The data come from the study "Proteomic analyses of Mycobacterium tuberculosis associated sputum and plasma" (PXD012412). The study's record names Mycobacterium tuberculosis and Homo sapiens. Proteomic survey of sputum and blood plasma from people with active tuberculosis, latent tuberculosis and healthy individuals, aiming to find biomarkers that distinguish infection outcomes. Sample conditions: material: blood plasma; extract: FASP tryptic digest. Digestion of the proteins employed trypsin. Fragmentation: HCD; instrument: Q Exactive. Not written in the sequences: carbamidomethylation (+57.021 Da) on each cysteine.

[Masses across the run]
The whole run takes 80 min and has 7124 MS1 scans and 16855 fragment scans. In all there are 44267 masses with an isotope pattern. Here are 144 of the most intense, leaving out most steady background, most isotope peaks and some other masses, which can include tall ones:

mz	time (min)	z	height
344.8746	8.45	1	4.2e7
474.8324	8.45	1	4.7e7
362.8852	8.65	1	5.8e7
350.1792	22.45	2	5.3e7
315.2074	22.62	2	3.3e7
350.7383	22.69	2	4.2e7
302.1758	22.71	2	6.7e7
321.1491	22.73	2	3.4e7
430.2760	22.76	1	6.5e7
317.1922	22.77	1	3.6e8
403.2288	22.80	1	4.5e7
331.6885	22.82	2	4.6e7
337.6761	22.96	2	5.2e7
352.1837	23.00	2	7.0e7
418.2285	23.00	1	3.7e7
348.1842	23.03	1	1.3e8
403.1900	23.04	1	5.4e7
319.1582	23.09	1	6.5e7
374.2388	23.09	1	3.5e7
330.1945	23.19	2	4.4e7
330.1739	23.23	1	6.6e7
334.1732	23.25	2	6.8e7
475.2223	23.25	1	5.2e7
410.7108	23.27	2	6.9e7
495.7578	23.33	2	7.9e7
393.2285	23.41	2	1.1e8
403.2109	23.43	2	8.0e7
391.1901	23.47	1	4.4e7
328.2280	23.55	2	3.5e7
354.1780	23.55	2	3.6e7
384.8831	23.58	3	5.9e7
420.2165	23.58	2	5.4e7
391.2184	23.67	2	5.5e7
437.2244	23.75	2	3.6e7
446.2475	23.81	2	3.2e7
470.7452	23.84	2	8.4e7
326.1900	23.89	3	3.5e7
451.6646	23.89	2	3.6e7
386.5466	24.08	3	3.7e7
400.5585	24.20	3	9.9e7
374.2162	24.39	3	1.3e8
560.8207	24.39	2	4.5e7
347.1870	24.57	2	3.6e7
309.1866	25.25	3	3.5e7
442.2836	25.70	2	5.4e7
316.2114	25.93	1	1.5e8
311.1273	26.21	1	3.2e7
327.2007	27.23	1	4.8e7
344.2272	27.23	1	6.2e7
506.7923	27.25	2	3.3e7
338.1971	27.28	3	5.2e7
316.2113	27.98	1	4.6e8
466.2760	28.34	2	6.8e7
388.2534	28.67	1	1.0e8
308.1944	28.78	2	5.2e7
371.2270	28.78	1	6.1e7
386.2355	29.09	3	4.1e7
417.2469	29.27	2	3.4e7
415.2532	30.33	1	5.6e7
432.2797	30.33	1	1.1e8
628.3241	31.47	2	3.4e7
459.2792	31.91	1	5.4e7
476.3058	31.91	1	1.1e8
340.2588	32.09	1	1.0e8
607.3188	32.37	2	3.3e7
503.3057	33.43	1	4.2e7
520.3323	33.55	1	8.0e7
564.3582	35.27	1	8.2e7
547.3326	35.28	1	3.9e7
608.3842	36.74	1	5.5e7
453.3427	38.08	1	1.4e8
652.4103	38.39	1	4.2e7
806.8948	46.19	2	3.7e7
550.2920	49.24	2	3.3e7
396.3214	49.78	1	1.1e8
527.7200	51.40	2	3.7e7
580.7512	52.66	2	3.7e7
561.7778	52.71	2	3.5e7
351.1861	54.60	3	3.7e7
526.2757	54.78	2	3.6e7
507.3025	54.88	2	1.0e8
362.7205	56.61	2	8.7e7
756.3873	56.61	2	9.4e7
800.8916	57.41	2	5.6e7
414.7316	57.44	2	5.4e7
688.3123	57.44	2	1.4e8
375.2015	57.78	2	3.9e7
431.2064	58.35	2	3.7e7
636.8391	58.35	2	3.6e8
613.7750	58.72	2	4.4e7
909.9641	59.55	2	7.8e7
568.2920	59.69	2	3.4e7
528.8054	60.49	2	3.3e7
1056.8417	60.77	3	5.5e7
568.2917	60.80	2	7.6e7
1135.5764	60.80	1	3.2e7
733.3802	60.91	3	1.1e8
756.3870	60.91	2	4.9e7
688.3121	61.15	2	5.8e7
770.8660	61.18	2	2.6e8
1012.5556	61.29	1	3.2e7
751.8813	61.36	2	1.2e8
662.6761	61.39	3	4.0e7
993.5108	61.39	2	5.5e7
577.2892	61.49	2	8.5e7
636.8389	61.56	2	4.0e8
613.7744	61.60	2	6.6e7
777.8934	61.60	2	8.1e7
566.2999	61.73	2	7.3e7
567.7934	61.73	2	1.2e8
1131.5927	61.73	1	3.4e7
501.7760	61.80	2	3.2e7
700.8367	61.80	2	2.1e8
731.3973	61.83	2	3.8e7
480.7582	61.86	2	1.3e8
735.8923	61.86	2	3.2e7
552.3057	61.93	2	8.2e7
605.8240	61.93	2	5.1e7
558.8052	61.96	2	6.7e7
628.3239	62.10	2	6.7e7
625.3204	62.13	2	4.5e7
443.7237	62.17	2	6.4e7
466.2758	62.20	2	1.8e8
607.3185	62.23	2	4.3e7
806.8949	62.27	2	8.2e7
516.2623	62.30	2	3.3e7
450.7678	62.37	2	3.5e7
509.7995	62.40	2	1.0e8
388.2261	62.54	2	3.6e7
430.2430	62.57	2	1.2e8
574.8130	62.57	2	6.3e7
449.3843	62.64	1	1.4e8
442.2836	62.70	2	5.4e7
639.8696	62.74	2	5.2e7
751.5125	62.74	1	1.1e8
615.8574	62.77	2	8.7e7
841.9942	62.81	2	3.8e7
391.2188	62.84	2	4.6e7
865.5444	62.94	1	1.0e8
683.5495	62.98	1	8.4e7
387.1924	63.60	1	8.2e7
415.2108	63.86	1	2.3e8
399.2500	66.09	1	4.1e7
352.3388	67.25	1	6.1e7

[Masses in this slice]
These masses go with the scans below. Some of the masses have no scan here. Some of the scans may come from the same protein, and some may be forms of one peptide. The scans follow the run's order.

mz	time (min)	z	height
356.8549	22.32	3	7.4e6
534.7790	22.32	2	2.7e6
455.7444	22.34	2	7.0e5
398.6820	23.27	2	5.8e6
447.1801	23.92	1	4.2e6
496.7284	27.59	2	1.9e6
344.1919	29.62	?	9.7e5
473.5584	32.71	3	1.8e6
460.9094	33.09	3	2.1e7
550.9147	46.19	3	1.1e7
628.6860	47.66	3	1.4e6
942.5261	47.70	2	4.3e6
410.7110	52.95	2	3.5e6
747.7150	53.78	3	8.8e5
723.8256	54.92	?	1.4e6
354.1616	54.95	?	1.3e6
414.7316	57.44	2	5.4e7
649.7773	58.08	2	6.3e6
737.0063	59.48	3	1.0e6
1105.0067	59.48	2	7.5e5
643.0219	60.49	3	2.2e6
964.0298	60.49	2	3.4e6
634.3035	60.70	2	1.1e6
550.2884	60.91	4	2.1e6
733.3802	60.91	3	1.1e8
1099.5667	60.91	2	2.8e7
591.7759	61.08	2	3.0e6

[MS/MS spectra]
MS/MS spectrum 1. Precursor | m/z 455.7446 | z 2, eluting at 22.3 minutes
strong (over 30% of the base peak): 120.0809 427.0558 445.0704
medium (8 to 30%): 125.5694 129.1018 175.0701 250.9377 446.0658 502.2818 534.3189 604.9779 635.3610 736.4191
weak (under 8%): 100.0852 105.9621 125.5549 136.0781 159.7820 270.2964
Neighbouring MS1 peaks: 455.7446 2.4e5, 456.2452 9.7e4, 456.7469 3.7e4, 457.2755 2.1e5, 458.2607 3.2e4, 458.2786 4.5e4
Interpreted peaks: 534.3189 is y_5; 635.3610 is y_6; 736.4191 is y_7; 175.0701 is b_2; 129.1018 is y_1-H2O
Candidate: SSTTTTGKK
Probability: 85%
Other contenders: anything else, probability 15%
Source protein: Plasminogen (PLG, P00747)

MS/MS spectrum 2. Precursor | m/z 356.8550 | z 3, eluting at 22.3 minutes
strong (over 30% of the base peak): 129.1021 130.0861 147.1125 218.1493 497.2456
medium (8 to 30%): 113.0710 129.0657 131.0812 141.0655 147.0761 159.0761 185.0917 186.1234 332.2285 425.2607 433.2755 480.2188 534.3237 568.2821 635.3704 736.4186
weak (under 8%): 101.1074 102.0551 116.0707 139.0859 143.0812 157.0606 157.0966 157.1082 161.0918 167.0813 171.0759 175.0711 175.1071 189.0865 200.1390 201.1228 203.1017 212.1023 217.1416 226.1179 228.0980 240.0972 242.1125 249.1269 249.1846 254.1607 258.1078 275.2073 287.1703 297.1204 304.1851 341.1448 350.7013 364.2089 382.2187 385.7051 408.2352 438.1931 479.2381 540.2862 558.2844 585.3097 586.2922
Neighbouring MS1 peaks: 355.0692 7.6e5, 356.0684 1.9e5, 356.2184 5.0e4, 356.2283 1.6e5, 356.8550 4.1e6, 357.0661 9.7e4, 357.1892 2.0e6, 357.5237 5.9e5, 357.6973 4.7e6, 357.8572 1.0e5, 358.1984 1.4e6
Compared with scan 1, the neutral mass is about 158.07 Da heavier. The two peak together, so the shorter may have broken off the longer in the ion source. Shared peaks include that scan's y_5, y_6 and y_7.
Interpreted peaks: 147.1125 is y_1; 275.2073 is y_2; 332.2285 is y_3; 433.2755 is y_4; 217.1416 is y_4++; 534.3237 is y_5; 635.3704 is y_6; 736.4186 is y_7; 159.0761 is b_2; 129.1021 is y_1-H2O; 130.0861 is y_1-NH3; 141.0655 is b_2-H2O; 228.0980 is b_3-H2O; 131.0812 is a_2; 287.1703 is int TGK; 101.1074 is immonium K
Candidate: GTSSTTTTGKK
Probability: 99%
Source protein: Plasminogen (PLG, P00747)

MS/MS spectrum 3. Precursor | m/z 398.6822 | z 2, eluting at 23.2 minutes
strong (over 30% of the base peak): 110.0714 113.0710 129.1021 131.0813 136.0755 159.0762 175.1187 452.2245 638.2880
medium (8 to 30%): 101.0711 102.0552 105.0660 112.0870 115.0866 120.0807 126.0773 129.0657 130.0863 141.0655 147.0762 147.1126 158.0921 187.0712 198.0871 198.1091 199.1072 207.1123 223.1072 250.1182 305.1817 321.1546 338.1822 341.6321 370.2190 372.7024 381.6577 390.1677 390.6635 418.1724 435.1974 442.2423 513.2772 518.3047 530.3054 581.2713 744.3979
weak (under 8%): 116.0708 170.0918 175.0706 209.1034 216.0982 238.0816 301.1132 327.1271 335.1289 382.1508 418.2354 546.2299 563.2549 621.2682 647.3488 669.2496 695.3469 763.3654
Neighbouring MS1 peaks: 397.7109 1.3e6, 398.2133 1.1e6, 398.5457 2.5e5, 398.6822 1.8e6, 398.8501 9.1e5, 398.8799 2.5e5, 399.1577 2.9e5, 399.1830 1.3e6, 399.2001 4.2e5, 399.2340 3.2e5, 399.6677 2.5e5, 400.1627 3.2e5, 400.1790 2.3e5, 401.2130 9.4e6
Interpreted peaks: 175.1187 is y_1; 338.1822 is y_2; 452.2245 is y_3; 581.2713 is y_4; 638.2880 is y_5; 159.0762 is b_2; 216.0982 is b_3; 158.0921 is y_1-NH3; 321.1546 is y_2-NH3; 435.1974 is y_3-NH3; 563.2549 is y_4-H2O; 621.2682 is y_5-NH3; 141.0655 is b_2-H2O; 198.0871 is b_3-H2O; 327.1271 is b_4-H2O; 131.0813 is a_2; 390.1677 is p-NH3++; 187.0712 is int GE; 301.1132 is int GEN; 102.0552 is immonium E; 112.0870 is immonium R-NH3; 136.0755 is immonium Y
Candidate: GTGENYR
Probability: 99%
Source protein: Plasminogen (PLG, P00747)

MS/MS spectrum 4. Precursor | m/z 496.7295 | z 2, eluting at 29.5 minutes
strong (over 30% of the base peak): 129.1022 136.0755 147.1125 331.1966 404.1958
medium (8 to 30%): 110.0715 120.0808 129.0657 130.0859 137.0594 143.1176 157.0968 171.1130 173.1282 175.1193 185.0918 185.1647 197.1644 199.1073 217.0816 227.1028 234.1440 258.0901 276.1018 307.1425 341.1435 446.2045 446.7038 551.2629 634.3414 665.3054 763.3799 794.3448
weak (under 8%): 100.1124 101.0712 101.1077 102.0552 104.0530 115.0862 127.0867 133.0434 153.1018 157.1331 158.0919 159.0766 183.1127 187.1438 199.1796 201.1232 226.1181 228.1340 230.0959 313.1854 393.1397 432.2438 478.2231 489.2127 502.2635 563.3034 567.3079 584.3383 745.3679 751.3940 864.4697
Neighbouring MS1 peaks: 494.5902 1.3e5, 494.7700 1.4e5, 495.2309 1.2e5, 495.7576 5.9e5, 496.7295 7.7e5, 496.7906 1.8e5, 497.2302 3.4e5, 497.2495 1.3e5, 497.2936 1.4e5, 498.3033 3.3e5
Interpreted peaks: 147.1125 is y_1; 307.1425 is y_2; 404.1958 is y_3; 551.2629 is y_4; 665.3054 is y_5; 794.3448 is y_6; 446.2045 is y_7++; 199.1073 is b_2; 129.1022 is y_1-H2O; 130.0859 is y_1-NH3; 171.1130 is a_2; 341.1435 is int PEN; 101.1077 is immonium K; 102.0552 is immonium E; 120.0808 is immonium F; 133.0434 is immonium C(cam)
Candidate: TPENFPCK
Probability: 99%
Source protein: Plasminogen (PLG, P00747)
Another precursor seems to contribute: AGVETTTPSK/2 at m/z 495.76, with 129.0657 is b_2; 228.1340 is b_3; 234.1440 is y_2; 331.1966 is y_3; 432.2438 is y_4; 634.3414 is y_6; 763.3799 is y_7

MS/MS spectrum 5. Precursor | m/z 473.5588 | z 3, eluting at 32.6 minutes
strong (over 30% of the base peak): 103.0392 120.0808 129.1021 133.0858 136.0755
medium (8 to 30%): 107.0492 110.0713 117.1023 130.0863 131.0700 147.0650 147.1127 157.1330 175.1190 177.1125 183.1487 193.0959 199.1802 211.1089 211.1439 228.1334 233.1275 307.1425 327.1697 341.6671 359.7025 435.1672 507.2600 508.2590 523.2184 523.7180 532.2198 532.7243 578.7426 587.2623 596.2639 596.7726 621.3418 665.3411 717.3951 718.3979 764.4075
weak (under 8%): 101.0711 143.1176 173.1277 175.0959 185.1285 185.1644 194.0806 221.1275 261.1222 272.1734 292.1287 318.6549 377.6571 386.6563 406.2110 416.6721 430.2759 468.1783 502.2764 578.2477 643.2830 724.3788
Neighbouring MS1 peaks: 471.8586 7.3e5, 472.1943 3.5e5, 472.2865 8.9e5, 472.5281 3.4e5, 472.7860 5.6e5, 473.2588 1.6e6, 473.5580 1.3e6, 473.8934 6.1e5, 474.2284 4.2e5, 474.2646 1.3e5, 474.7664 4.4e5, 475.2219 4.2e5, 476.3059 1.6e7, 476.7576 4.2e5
Interpreted peaks: -
Candidate: not identified

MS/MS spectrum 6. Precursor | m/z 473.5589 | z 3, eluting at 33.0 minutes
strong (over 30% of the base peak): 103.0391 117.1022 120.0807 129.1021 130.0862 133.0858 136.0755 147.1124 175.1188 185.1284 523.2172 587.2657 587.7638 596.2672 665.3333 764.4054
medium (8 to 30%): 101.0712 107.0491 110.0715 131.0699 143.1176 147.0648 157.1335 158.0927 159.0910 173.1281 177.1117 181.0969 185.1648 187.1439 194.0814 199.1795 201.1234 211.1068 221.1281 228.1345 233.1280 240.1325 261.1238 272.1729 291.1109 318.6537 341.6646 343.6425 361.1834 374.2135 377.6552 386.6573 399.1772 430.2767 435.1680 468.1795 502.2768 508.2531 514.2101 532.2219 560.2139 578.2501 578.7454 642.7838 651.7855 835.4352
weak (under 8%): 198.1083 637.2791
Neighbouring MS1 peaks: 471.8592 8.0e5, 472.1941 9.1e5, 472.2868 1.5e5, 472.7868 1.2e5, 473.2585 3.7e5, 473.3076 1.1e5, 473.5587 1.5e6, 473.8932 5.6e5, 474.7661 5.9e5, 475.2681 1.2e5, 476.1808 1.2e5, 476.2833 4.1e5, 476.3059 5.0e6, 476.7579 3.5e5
Interpreted peaks: -
Candidate: unidentified

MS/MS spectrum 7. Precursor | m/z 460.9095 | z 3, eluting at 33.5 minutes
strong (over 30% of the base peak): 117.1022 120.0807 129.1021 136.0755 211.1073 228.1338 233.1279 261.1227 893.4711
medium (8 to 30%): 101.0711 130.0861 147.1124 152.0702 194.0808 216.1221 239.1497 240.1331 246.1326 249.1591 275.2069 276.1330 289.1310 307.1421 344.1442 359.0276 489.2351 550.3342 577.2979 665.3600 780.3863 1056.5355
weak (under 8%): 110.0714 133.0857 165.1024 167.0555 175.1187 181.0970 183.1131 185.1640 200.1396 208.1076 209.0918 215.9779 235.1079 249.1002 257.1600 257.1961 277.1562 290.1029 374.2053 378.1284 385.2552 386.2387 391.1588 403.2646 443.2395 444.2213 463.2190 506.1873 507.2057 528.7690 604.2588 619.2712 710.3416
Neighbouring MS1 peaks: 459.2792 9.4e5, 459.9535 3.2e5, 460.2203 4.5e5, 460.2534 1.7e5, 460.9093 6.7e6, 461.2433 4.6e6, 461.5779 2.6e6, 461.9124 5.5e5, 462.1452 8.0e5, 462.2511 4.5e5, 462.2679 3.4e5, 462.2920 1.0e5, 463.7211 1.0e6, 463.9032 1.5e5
Interpreted peaks: 147.1124 is y_1; 275.2069 is y_2; 403.2646 is y_3; 550.3342 is y_4; 665.3600 is y_5; 780.3863 is y_6; 893.4711 is y_7; 1056.5355 is y_8; 528.7690 is y_8++; 577.2979 is y_9++; 228.1338 is b_2; 129.1021 is y_1-H2O; 130.0861 is y_1-NH3; 257.1961 is y_2-H2O; 385.2552 is y_3-H2O; 386.2387 is y_3-NH3; 211.1073 is b_2-NH3; 200.1396 is a_2; 344.1442 is int LDD; 374.2053 is int PYL; 378.1284 is int DDF; 391.1588 is int DFQ; 489.2351 is int PYLD; 506.1873 is int DDFQ; 507.2057 is int YLDD; 604.2588 is int PYLDD; 101.0711 is immonium Q; 120.0807 is immonium F; 136.0755 is immonium Y
Candidate: VQPYLDDFQKK
Probability: 99%
Source protein: Apolipoprotein A-I (APOA1, P02647)

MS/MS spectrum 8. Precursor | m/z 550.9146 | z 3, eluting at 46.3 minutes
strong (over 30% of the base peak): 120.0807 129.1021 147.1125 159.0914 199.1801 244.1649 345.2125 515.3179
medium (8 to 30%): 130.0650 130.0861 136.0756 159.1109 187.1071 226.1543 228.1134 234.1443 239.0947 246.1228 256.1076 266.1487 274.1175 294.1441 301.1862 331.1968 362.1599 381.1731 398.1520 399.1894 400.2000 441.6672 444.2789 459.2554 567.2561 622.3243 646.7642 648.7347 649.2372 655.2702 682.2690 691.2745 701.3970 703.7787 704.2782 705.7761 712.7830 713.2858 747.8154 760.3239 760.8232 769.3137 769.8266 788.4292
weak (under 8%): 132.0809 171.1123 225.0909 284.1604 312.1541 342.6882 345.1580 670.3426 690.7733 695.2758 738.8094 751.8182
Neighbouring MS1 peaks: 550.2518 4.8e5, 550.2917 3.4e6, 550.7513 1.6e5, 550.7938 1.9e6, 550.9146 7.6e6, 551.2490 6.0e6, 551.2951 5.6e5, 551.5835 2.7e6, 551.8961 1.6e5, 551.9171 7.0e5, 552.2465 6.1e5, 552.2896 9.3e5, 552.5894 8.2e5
Interpreted peaks: 147.1125 is y_1; 234.1443 is y_2; 670.3426 is y_6; 655.2702 is y_11++; 712.7830 is y_12++; 129.1021 is y_1-H2O; 130.0861 is y_1-NH3; 703.7787 is y_12-H2O++; 760.3239 is y_13-H2O++; 199.1801 is a_2; 120.0807 is immonium F; 159.0914 is immonium W; 704.2782 is y_12-H2O++ 13C; 713.2858 is y_12++ 13C; 760.8232 is y_13-H2O++ 13C
Candidate: LLDNWDSVTSTFSK, carrying a calcium ion in place of two protons (+37.947 Da) at an undetermined site
Probability: 40%
Other contenders: anything else, probability 60%
Source protein: Apolipoprotein A-I (APOA1, P02647), if the peptide is right

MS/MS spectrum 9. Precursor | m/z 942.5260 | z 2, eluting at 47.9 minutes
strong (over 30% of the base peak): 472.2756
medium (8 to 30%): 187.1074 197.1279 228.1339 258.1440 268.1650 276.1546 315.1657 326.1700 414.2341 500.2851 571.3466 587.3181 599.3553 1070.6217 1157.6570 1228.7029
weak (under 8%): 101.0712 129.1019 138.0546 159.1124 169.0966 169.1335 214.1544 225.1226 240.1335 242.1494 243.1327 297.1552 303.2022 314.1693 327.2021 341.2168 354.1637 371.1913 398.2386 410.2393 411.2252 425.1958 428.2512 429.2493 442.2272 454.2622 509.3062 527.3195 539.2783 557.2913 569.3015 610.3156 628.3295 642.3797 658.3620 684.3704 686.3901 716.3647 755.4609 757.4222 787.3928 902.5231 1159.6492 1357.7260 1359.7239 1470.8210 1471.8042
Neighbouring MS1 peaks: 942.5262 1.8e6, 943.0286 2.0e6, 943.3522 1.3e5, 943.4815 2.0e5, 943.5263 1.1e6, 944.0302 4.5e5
Interpreted peaks: 276.1546 is y_2; 472.2756 is y_4; 571.3466 is y_5; 642.3797 is y_6; 755.4609 is y_7; 902.5231 is y_8; 1070.6217 is y_10; 1157.6570 is y_11; 1228.7029 is y_12; 1357.7260 is y_13; 1470.8210 is y_14; 187.1074 is b_2; 414.2341 is b_4; 527.3195 is b_5; 129.1019 is y_1-H2O; 258.1440 is y_2-H2O; 454.2622 is y_4-H2O; 169.0966 is b_2-H2O; 268.1650 is b_3-H2O; 509.3062 is b_5-H2O; 159.1124 is a_2; 169.1335 is int VP-CO; 197.1279 is int VP; 214.1544 is int QL-CO; 225.1226 is int LE-H2O; 228.1339 is int VQ; 242.1494 is int QL; 243.1327 is int LE; 297.1552 is int SVQ-H2O; 314.1693 is int LEA; 315.1657 is int SVQ; 326.1700 is int PVE; 341.2168 is int VQL; 371.1913 is int QLE; 428.2512 is int SVQL; 429.2493 is int PAFL; 442.2272 is int QLEA; 500.2851 is int PAFLA; 599.3553 is int PAFLAV; 101.0712 is immonium Q
Candidate: VSVQLEASPAFLAVPVEK
Probability: 99%
Source protein: Alpha-2-macroglobulin (A2M, P01023)

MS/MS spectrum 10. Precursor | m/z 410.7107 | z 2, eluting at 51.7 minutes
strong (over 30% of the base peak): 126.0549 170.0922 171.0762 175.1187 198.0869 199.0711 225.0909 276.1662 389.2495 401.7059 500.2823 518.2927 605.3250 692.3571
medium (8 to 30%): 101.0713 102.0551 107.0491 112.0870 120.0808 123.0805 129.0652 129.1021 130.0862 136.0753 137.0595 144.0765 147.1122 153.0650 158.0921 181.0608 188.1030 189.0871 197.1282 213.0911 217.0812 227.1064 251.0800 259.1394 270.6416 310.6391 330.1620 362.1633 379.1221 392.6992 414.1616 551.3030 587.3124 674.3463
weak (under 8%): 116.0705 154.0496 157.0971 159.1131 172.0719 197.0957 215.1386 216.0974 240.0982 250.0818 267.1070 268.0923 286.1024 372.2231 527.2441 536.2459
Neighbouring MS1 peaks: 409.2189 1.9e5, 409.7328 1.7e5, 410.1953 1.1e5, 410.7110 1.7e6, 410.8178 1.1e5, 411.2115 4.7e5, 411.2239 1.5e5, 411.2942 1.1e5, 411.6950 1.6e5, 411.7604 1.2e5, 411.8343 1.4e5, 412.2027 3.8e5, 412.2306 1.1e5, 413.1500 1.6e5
Interpreted peaks: 175.1187 is y_1; 276.1662 is y_2; 389.2495 is y_3; 518.2927 is y_4; 605.3250 is y_5; 692.3571 is y_6; 216.0974 is b_2; 158.0921 is y_1-NH3; 259.1394 is y_2-NH3; 372.2231 is y_3-NH3; 500.2823 is y_4-H2O; 587.3124 is y_5-H2O; 674.3463 is y_6-H2O; 198.0869 is b_2-H2O; 199.0711 is b_2-NH3; 286.1024 is b_3-NH3; 414.1616 is b_4-H2O; 527.2441 is b_5-H2O; 101.0713 is a_1; 188.1030 is a_2; 401.7059 is p-H2O++; 189.0871 is int SE-CO; 197.1282 is int IT-H2O; 215.1386 is int IT; 217.0812 is int SE; 102.0551 is immonium E; 112.0870 is immonium R-NH3
Candidate: QSSEITR
Probability: 99%
Source protein: Alpha-2-macroglobulin (A2M, P01023)

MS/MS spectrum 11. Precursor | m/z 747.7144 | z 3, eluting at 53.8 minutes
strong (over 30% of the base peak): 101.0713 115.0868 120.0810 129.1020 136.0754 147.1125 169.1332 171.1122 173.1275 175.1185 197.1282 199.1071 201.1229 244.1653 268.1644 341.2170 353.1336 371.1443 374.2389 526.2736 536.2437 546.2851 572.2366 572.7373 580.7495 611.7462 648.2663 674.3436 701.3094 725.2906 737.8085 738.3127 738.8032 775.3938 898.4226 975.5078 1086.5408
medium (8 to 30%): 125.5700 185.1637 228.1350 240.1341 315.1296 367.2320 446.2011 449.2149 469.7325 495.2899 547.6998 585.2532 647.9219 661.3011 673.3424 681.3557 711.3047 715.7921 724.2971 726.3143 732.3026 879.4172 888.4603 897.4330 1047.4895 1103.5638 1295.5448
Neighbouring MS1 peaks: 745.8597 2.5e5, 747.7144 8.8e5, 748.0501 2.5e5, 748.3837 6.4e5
Interpreted peaks: -
Candidate: unassigned

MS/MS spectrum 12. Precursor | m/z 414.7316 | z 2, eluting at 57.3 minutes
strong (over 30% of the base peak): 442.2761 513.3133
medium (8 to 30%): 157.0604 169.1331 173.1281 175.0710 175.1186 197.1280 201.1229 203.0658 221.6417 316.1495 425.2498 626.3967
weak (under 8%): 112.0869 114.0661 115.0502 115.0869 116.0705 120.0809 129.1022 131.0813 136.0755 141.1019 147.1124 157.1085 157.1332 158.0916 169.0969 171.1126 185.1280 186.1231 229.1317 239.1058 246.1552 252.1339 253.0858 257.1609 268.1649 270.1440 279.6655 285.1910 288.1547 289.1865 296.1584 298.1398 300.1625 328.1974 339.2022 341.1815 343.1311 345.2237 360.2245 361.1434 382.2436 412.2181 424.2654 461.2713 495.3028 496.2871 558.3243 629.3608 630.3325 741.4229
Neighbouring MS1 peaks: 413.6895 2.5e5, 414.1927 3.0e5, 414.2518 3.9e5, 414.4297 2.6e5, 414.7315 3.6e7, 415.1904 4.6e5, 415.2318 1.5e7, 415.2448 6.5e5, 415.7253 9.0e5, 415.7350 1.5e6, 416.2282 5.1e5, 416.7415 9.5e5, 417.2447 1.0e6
Interpreted peaks: 175.1186 is y_1; 246.1552 is y_2; 345.2237 is y_3; 442.2761 is y_4; 221.6417 is y_4++; 513.3133 is y_5; 257.1609 is y_5++; 626.3967 is y_6; 741.4229 is y_7; 203.0658 is b_2; 316.1495 is b_3; 157.1085 is y_1-H2O; 158.0916 is y_1-NH3; 229.1317 is y_2-NH3; 328.1974 is y_3-NH3; 424.2654 is y_4-H2O; 425.2498 is y_4-NH3; 496.2871 is y_5-NH3; 298.1398 is b_3-H2O; 175.0710 is a_2; 288.1547 is a_3; 141.1019 is int AP-CO; 157.1332 is int IA-CO; 169.0969 is int AP; 169.1331 is int PV-CO; 171.1126 is int VA; 185.1280 is int IA; 197.1280 is int PV; 268.1649 is int APV; 339.2022 is int APVA; 112.0869 is immonium R-NH3
Candidate: SDIAPVAR
Probability: 99%
Source protein: Alpha-2-macroglobulin (A2M, P01023)

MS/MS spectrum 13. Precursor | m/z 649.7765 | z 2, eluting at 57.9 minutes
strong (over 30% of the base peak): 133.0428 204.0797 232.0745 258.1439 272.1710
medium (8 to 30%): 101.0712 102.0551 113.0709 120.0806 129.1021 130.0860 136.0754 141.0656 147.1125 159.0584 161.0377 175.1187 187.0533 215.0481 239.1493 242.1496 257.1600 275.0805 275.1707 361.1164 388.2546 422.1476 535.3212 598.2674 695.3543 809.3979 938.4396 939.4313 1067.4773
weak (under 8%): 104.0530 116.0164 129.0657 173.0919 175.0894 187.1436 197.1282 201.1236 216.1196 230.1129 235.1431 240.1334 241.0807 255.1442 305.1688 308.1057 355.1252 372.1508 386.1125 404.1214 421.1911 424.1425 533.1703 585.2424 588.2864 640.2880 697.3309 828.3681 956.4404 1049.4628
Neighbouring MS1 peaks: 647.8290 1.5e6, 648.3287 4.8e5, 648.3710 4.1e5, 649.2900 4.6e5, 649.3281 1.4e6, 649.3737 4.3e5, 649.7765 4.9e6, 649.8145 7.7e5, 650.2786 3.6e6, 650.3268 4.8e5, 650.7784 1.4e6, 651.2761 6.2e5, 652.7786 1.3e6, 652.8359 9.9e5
Interpreted peaks: 147.1125 is y_1; 275.1707 is y_2; 388.2546 is y_3; 535.3212 is y_4; 695.3543 is y_5; 809.3979 is y_6; 938.4396 is y_7; 1067.4773 is y_8; 232.0745 is b_2; 361.1164 is b_3; 129.1021 is y_1-H2O; 130.0860 is y_1-NH3; 257.1600 is y_2-H2O; 258.1439 is y_2-NH3; 1049.4628 is y_8-H2O; 133.0428 is a_1; 204.0797 is a_2; 242.1496 is int IQ; 275.0805 is int NC; 308.1057 is int CF; 386.1125 is int ENC-H2O; 404.1214 is int ENC; 421.1911 is int CFI; 422.1476 is int NCF; 101.0712 is immonium Q; 102.0551 is immonium E; 120.0806 is immonium F
Candidate: CAEENCFIQK
Probability: 99%
Source protein: Complement C3 (C3, P01024)

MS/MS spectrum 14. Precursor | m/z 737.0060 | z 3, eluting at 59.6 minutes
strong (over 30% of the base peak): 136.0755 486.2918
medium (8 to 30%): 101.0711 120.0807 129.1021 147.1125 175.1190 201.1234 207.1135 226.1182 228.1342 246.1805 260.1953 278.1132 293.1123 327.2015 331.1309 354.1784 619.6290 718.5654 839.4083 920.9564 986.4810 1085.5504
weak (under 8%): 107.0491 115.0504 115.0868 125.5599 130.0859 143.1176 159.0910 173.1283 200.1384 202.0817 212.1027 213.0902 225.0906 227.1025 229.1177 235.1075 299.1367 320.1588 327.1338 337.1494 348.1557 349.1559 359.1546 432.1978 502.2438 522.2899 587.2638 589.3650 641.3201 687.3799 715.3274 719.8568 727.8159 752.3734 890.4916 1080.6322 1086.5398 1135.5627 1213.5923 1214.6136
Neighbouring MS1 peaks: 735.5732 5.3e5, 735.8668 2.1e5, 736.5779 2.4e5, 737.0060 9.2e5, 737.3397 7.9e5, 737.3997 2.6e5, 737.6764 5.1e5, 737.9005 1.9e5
Interpreted peaks: 147.1125 is y_1; 246.1805 is y_2; 522.2899 is y_4; 752.3734 is y_6; 839.4083 is y_7; 986.4810 is y_8; 1085.5504 is y_9; 1213.5923 is y_10; 719.8568 is y_12++; 115.0504 is b_1; 278.1132 is b_2; 129.1021 is y_1-H2O; 130.0859 is y_1-NH3; 299.1367 is int NSP; 354.1784 is int PQQ; 101.0711 is immonium Q; 120.0807 is immonium F; 136.0755 is immonium Y
Candidate: [+43.0058]-AYYENSPQQVFSTEFEVK
Probability: 85%
Other contenders: anything else, probability 15%
Source protein: Complement C3 (C3, P01024)

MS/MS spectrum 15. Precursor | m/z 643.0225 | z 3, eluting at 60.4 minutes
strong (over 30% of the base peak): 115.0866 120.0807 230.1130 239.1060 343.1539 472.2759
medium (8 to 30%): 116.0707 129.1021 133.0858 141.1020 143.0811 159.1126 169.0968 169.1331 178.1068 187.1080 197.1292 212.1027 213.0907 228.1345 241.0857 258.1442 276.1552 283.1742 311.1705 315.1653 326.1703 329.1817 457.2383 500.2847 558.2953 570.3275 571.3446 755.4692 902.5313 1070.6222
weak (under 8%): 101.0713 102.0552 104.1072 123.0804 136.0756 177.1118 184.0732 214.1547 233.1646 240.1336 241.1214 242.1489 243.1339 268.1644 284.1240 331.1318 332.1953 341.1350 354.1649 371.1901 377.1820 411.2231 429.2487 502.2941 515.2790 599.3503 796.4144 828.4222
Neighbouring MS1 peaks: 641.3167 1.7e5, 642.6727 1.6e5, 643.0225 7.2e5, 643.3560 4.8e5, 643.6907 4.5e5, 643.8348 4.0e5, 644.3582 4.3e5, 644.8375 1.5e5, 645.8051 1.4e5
Relative to scan 9, this peptide measures about 43.01 Da heavier. Recurring here: scan 9's y_2, y_4, y_5, y_7, y_8 and y_10. Moved by the same mass: that scan's b_2 to 230.1130, b_4 to 457.2383, b_5 to 570.3275.
Interpreted peaks: 276.1552 is y_2; 472.2759 is y_4; 571.3446 is y_5; 755.4692 is y_7; 902.5313 is y_8; 1070.6222 is y_10; 143.0811 is b_1; 230.1130 is b_2; 329.1817 is b_3; 457.2383 is b_4; 570.3275 is b_5; 129.1021 is y_1-H2O; 258.1442 is y_2-H2O; 212.1027 is b_2-H2O; 311.1705 is b_3-H2O; 115.0866 is a_1; 141.1020 is int PA-CO; 159.1126 is int SV-CO; 169.0968 is int PA; 169.1331 is int VP-CO; 187.1080 is int SV; 197.1292 is int VP; 214.1547 is int QL-CO; 228.1345 is int VQ; 242.1489 is int QL; 243.1339 is int LE; 268.1644 is int AVP; 315.1653 is int SVQ; 326.1703 is int PVE; 332.1953 is int AFL; 371.1901 is int QLE; 429.2487 is int PAFL; 500.2847 is int PAFLA; 599.3503 is int PAFLAV; 101.0713 is immonium Q; 102.0552 is immonium E; 120.0807 is immonium F
Candidate: [+43.0058]-VSVQLEASPAFLAVPVEK
Probability: 90%
Source protein: Alpha-2-macroglobulin (A2M, P01023)

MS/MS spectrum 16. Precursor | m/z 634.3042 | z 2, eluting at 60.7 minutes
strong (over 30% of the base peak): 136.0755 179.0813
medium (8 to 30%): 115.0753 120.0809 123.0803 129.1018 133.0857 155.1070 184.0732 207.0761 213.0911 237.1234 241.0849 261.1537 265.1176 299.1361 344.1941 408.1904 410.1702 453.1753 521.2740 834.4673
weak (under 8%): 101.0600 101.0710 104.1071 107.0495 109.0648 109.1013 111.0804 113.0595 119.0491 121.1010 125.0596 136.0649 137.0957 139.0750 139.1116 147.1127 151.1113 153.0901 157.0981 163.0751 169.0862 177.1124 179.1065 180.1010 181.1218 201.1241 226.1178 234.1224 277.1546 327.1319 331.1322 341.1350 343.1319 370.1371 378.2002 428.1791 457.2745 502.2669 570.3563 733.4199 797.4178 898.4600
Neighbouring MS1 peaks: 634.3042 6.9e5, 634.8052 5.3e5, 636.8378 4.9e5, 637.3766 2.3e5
Interpreted peaks: 147.1127 is y_1; 261.1537 is y_2; 408.1904 is y_3; 521.2740 is y_4; 797.4178 is y_6; 898.4600 is y_7; 207.0761 is b_1; 370.1371 is b_2; 129.1018 is y_1-H2O; 344.1941 is y_3-CH4SO; 457.2745 is y_4-CH4SO; 570.3563 is y_5-CH4SO; 733.4199 is y_6-CH4SO; 834.4673 is y_7-CH4SO; 453.1753 is b_3-H2O; 179.0813 is a_1; 237.1234 is int YT-CO; 265.1176 is int YT; 277.1546 is int YL; 378.2002 is int TYL; 410.1702 is int YTY-H2O; 428.1791 is int YTY; 136.0755 is immonium Y
Candidate: [+43.0058]-YYTYLIM[+15.9949]NK
Probability: 90%
Source protein: Complement C3 (C3, P01024)

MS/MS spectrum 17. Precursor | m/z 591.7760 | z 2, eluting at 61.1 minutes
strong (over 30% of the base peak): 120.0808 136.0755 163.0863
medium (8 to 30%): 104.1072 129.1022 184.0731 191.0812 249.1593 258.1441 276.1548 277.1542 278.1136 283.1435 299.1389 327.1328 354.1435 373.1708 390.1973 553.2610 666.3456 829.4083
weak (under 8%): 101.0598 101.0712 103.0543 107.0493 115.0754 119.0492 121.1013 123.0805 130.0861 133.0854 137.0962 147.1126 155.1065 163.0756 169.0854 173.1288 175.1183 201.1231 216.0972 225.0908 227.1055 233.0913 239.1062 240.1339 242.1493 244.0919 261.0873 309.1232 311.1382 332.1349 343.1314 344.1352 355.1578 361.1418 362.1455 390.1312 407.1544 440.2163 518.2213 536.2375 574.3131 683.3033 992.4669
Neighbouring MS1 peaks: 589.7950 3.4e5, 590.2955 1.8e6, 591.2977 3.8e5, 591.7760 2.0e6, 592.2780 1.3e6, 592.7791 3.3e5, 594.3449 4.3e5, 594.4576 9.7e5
Interpreted peaks: 147.1126 is y_1; 276.1548 is y_2; 390.1973 is y_3; 553.2610 is y_4; 666.3456 is y_5; 829.4083 is y_6; 992.4669 is y_7; 191.0812 is b_1; 354.1435 is b_2; 129.1022 is y_1-H2O; 130.0861 is y_1-NH3; 258.1441 is y_2-H2O; 373.1708 is y_3-NH3; 536.2375 is y_4-NH3; 163.0863 is a_1; 216.0972 is int NE-CO; 244.0919 is int NE; 249.1593 is int YI-CO; 277.1542 is int YI; 278.1136 is int YN; 299.1389 is int YY-CO; 327.1328 is int YY; 407.1544 is int YNE; 440.2163 is int YYI; 120.0808 is immonium F; 136.0755 is immonium Y
Candidate: [+43.0058]-FYYIYNEK
Probability: 90%
Source protein: Complement C3 (C3, P01024)

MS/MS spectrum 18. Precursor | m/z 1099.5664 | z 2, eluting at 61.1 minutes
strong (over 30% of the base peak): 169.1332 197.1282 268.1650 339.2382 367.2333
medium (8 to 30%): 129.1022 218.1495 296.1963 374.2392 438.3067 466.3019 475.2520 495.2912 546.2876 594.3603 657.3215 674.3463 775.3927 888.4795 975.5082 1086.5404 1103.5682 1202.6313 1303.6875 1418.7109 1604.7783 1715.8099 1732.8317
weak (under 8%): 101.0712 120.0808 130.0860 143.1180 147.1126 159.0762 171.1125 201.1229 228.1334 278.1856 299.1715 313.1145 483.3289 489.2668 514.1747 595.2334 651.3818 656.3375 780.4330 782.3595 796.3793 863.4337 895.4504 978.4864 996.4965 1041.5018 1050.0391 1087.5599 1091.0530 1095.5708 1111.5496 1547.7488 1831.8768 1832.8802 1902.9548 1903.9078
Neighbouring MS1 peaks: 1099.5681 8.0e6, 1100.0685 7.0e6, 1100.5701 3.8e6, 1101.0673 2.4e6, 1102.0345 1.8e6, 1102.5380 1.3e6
Interpreted peaks: 147.1126 is y_1; 218.1495 is y_2; 374.2392 is y_4; 489.2668 is y_5; 546.2876 is y_6; 674.3463 is y_7; 775.3927 is y_8; 888.4795 is y_9; 975.5082 is y_10; 1103.5682 is y_11; 1202.6313 is y_12; 1303.6875 is y_13; 1418.7109 is y_14; 1547.7488 is y_15; 1604.7783 is y_16; 1732.8317 is y_17; 1902.9548 is y_19; 1050.0391 is y_21++; 197.1282 is b_2; 296.1963 is b_3; 367.2333 is b_4; 466.3019 is b_5; 594.3603 is b_6; 651.3818 is b_7; 895.4504 is b_9; 996.4965 is b_10; 1095.5708 is b_11; 129.1022 is y_1-H2O; 130.0860 is y_1-NH3; 201.1229 is y_2-NH3; 656.3375 is y_7-H2O; 657.3215 is y_7-NH3; 1086.5404 is y_11-NH3; 1715.8099 is y_17-NH3; 278.1856 is b_3-H2O; 978.4864 is b_10-H2O; 169.1332 is a_2; 339.2382 is a_4; 438.3067 is a_5; 1091.0530 is p-NH3++; 143.1180 is int VA-CO; 171.1125 is int VA; 228.1334 is int VQ; 268.1650 is int PVA; 299.1715 is int AVQ; 495.2912 is int PVAVQ; 101.0712 is immonium Q
Candidate: VPVAVQGEDTVQSLTQGDGVAK
Probability: 99%
Source protein: Complement C3 (C3, P01024)

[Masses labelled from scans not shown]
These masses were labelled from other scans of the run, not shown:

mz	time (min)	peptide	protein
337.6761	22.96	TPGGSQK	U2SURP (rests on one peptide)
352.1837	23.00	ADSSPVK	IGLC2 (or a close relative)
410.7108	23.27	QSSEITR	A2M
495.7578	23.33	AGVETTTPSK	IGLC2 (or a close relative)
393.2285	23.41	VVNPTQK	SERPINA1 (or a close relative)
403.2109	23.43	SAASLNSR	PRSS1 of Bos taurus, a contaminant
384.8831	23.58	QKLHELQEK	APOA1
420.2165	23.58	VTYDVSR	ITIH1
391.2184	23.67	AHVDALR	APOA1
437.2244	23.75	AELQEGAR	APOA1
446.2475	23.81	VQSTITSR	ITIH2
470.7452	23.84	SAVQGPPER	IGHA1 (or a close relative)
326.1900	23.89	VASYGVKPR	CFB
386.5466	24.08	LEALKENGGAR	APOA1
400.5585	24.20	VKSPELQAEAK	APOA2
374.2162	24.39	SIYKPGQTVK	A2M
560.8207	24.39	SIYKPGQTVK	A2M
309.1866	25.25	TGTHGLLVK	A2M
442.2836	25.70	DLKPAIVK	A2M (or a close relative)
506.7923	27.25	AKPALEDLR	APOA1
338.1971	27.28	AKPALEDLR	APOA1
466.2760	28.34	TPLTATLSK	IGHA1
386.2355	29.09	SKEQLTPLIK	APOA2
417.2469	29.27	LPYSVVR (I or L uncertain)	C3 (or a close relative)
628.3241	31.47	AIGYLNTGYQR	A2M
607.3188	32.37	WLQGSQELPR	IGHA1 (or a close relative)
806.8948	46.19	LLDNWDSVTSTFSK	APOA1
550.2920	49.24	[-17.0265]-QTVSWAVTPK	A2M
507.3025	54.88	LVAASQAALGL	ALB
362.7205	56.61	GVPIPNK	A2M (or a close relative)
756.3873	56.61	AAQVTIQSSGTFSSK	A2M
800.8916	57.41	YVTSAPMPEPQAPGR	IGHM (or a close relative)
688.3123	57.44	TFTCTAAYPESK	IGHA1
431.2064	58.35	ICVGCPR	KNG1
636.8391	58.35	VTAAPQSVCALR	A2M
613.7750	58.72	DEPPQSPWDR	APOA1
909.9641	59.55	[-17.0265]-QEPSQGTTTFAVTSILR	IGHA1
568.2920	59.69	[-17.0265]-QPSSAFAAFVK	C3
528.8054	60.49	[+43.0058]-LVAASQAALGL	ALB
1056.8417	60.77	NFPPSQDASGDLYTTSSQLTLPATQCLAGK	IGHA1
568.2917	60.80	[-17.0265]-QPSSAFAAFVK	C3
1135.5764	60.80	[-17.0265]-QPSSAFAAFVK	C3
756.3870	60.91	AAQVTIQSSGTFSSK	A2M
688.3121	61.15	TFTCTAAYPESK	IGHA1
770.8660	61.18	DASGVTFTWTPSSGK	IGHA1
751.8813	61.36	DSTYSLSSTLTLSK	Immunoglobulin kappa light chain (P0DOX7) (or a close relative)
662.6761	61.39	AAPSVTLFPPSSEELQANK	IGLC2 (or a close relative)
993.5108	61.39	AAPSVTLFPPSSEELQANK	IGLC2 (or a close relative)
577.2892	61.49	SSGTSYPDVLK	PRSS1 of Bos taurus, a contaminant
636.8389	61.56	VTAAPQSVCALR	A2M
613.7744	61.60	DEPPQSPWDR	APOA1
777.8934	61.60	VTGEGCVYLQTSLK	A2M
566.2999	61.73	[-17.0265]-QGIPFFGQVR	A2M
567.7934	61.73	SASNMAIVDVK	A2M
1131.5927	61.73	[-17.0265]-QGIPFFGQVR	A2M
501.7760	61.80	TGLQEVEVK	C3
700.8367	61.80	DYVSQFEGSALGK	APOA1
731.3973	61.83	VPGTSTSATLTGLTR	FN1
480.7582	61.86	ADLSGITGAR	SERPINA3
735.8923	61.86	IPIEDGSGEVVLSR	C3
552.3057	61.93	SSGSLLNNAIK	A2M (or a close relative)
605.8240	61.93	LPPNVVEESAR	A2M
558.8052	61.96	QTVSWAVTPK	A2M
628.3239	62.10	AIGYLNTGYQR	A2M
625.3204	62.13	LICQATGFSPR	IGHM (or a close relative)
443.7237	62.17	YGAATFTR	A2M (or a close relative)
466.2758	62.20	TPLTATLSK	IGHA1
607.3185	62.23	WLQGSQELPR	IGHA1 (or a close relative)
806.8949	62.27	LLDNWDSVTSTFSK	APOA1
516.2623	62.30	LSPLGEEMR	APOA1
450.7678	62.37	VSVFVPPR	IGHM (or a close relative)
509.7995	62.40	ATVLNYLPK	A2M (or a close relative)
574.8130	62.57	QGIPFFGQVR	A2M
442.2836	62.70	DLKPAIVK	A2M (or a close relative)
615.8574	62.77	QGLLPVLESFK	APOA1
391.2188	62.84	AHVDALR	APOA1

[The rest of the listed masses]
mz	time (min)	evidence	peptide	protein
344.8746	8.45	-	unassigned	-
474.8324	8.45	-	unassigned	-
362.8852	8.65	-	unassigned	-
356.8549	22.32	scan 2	GTSSTTTTGKK	PLG
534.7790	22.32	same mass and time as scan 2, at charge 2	GTSSTTTTGKK	PLG
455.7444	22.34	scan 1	SSTTTTGKK	PLG
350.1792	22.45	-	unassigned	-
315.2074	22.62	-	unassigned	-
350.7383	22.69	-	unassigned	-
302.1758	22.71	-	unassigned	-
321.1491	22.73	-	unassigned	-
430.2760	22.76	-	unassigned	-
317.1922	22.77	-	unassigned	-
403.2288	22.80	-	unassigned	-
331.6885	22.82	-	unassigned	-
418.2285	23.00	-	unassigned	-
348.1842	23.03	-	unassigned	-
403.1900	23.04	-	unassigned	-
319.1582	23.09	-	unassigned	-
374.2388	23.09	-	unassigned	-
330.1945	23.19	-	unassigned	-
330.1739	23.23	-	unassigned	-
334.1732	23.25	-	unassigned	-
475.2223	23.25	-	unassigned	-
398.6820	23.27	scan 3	GTGENYR	PLG
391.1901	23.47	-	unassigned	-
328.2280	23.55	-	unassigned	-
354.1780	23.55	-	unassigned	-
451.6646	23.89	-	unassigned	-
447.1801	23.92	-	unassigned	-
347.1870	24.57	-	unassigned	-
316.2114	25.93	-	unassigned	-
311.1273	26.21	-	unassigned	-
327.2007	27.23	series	likely a PEG-type polymer or detergent, one of a series with steps of C2H4O	-
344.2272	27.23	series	likely a PEG-type polymer or detergent, one of a series with steps of C2H4O	-
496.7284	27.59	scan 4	TPENFPCK	PLG
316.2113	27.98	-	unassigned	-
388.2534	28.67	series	likely a PEG-type polymer or detergent, one of a series with steps of C2H4O	-
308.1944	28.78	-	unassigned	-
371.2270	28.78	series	likely a PEG-type polymer or detergent, one of a series with steps of C2H4O	-
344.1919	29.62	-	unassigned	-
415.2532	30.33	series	likely a PEG-type polymer or detergent, one of a series with steps of C2H4O	-
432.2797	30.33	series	likely a PEG-type polymer or detergent, one of a series with steps of C2H4O	-
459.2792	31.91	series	likely a PEG-type polymer or detergent, one of a series with steps of C2H4O	-
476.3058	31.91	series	likely a PEG-type polymer or detergent, one of a series with steps of C2H4O	-
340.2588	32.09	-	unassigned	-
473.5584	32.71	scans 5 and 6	unassigned	-
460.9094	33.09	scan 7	VQPYLDDFQKK	APOA1
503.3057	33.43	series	likely a PEG-type polymer or detergent, one of a series with steps of C2H4O	-
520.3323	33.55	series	likely a PEG-type polymer or detergent, one of a series with steps of C2H4O	-
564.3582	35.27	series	likely a PEG-type polymer or detergent, one of a series with steps of C2H4O	-
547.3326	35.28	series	likely a PEG-type polymer or detergent, one of a series with steps of C2H4O	-
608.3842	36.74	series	likely a PEG-type polymer or detergent, one of a series with steps of C2H4O	-
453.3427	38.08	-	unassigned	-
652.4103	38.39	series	likely a PEG-type polymer or detergent, one of a series with steps of C2H4O	-
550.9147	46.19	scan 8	LLDNWDSVTSTFSK plus a calcium ion in place of two protons (+37.947 Da), site not determined (only a guess)	APOA1, if the peptide is right
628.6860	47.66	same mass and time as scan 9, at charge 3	VSVQLEASPAFLAVPVEK	A2M
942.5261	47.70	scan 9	VSVQLEASPAFLAVPVEK	A2M
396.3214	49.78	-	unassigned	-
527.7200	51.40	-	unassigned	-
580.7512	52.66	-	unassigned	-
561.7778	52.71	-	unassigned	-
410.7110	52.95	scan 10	QSSEITR	A2M
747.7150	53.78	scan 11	unassigned	-
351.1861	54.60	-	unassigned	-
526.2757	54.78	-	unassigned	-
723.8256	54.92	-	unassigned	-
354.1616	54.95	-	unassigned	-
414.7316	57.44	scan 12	SDIAPVAR	A2M
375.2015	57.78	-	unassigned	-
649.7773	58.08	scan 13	CAEENCFIQK	C3
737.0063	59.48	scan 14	[+43.0058]-AYYENSPQQVFSTEFEVK	C3
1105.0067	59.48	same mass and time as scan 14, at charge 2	[+43.0058]-AYYENSPQQVFSTEFEVK	C3
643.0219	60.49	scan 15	[+43.0058]-VSVQLEASPAFLAVPVEK	A2M
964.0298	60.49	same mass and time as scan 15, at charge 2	[+43.0058]-VSVQLEASPAFLAVPVEK	A2M
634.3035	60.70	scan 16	[+43.0058]-YYTYLIM[+15.9949]NK	C3
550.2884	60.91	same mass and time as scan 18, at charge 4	VPVAVQGEDTVQSLTQGDGVAK	C3
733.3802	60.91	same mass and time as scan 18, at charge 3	VPVAVQGEDTVQSLTQGDGVAK	C3
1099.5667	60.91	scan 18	VPVAVQGEDTVQSLTQGDGVAK	C3
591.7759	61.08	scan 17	[+43.0058]-FYYIYNEK	C3
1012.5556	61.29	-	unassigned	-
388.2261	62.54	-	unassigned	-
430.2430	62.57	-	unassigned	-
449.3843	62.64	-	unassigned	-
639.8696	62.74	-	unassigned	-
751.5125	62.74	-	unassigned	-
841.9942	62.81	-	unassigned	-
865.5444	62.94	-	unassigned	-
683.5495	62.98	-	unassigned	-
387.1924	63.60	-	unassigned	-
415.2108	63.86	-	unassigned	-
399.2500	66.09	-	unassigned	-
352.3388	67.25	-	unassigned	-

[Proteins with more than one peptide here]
- Scans 1, 2, 3 and 4: 4 peptides of Plasminogen (PLG, P00747). These scans cover residues 278-284, 310-317 and 387-397 of its 810 residues.
- Scans 9, 10, 12 and 15: 3 peptides of Alpha-2-macroglobulin (A2M, P01023). These scans cover residues 339-345, 532-539 and 824-841 of its 1474 residues.
- Scans 13, 14, 16, 17 and 18: 5 peptides of Complement C3 (C3, P01024). These scans cover residues 208-225, 242-249, 387-408, 489-497 and 1513-1522 of its 1663 residues.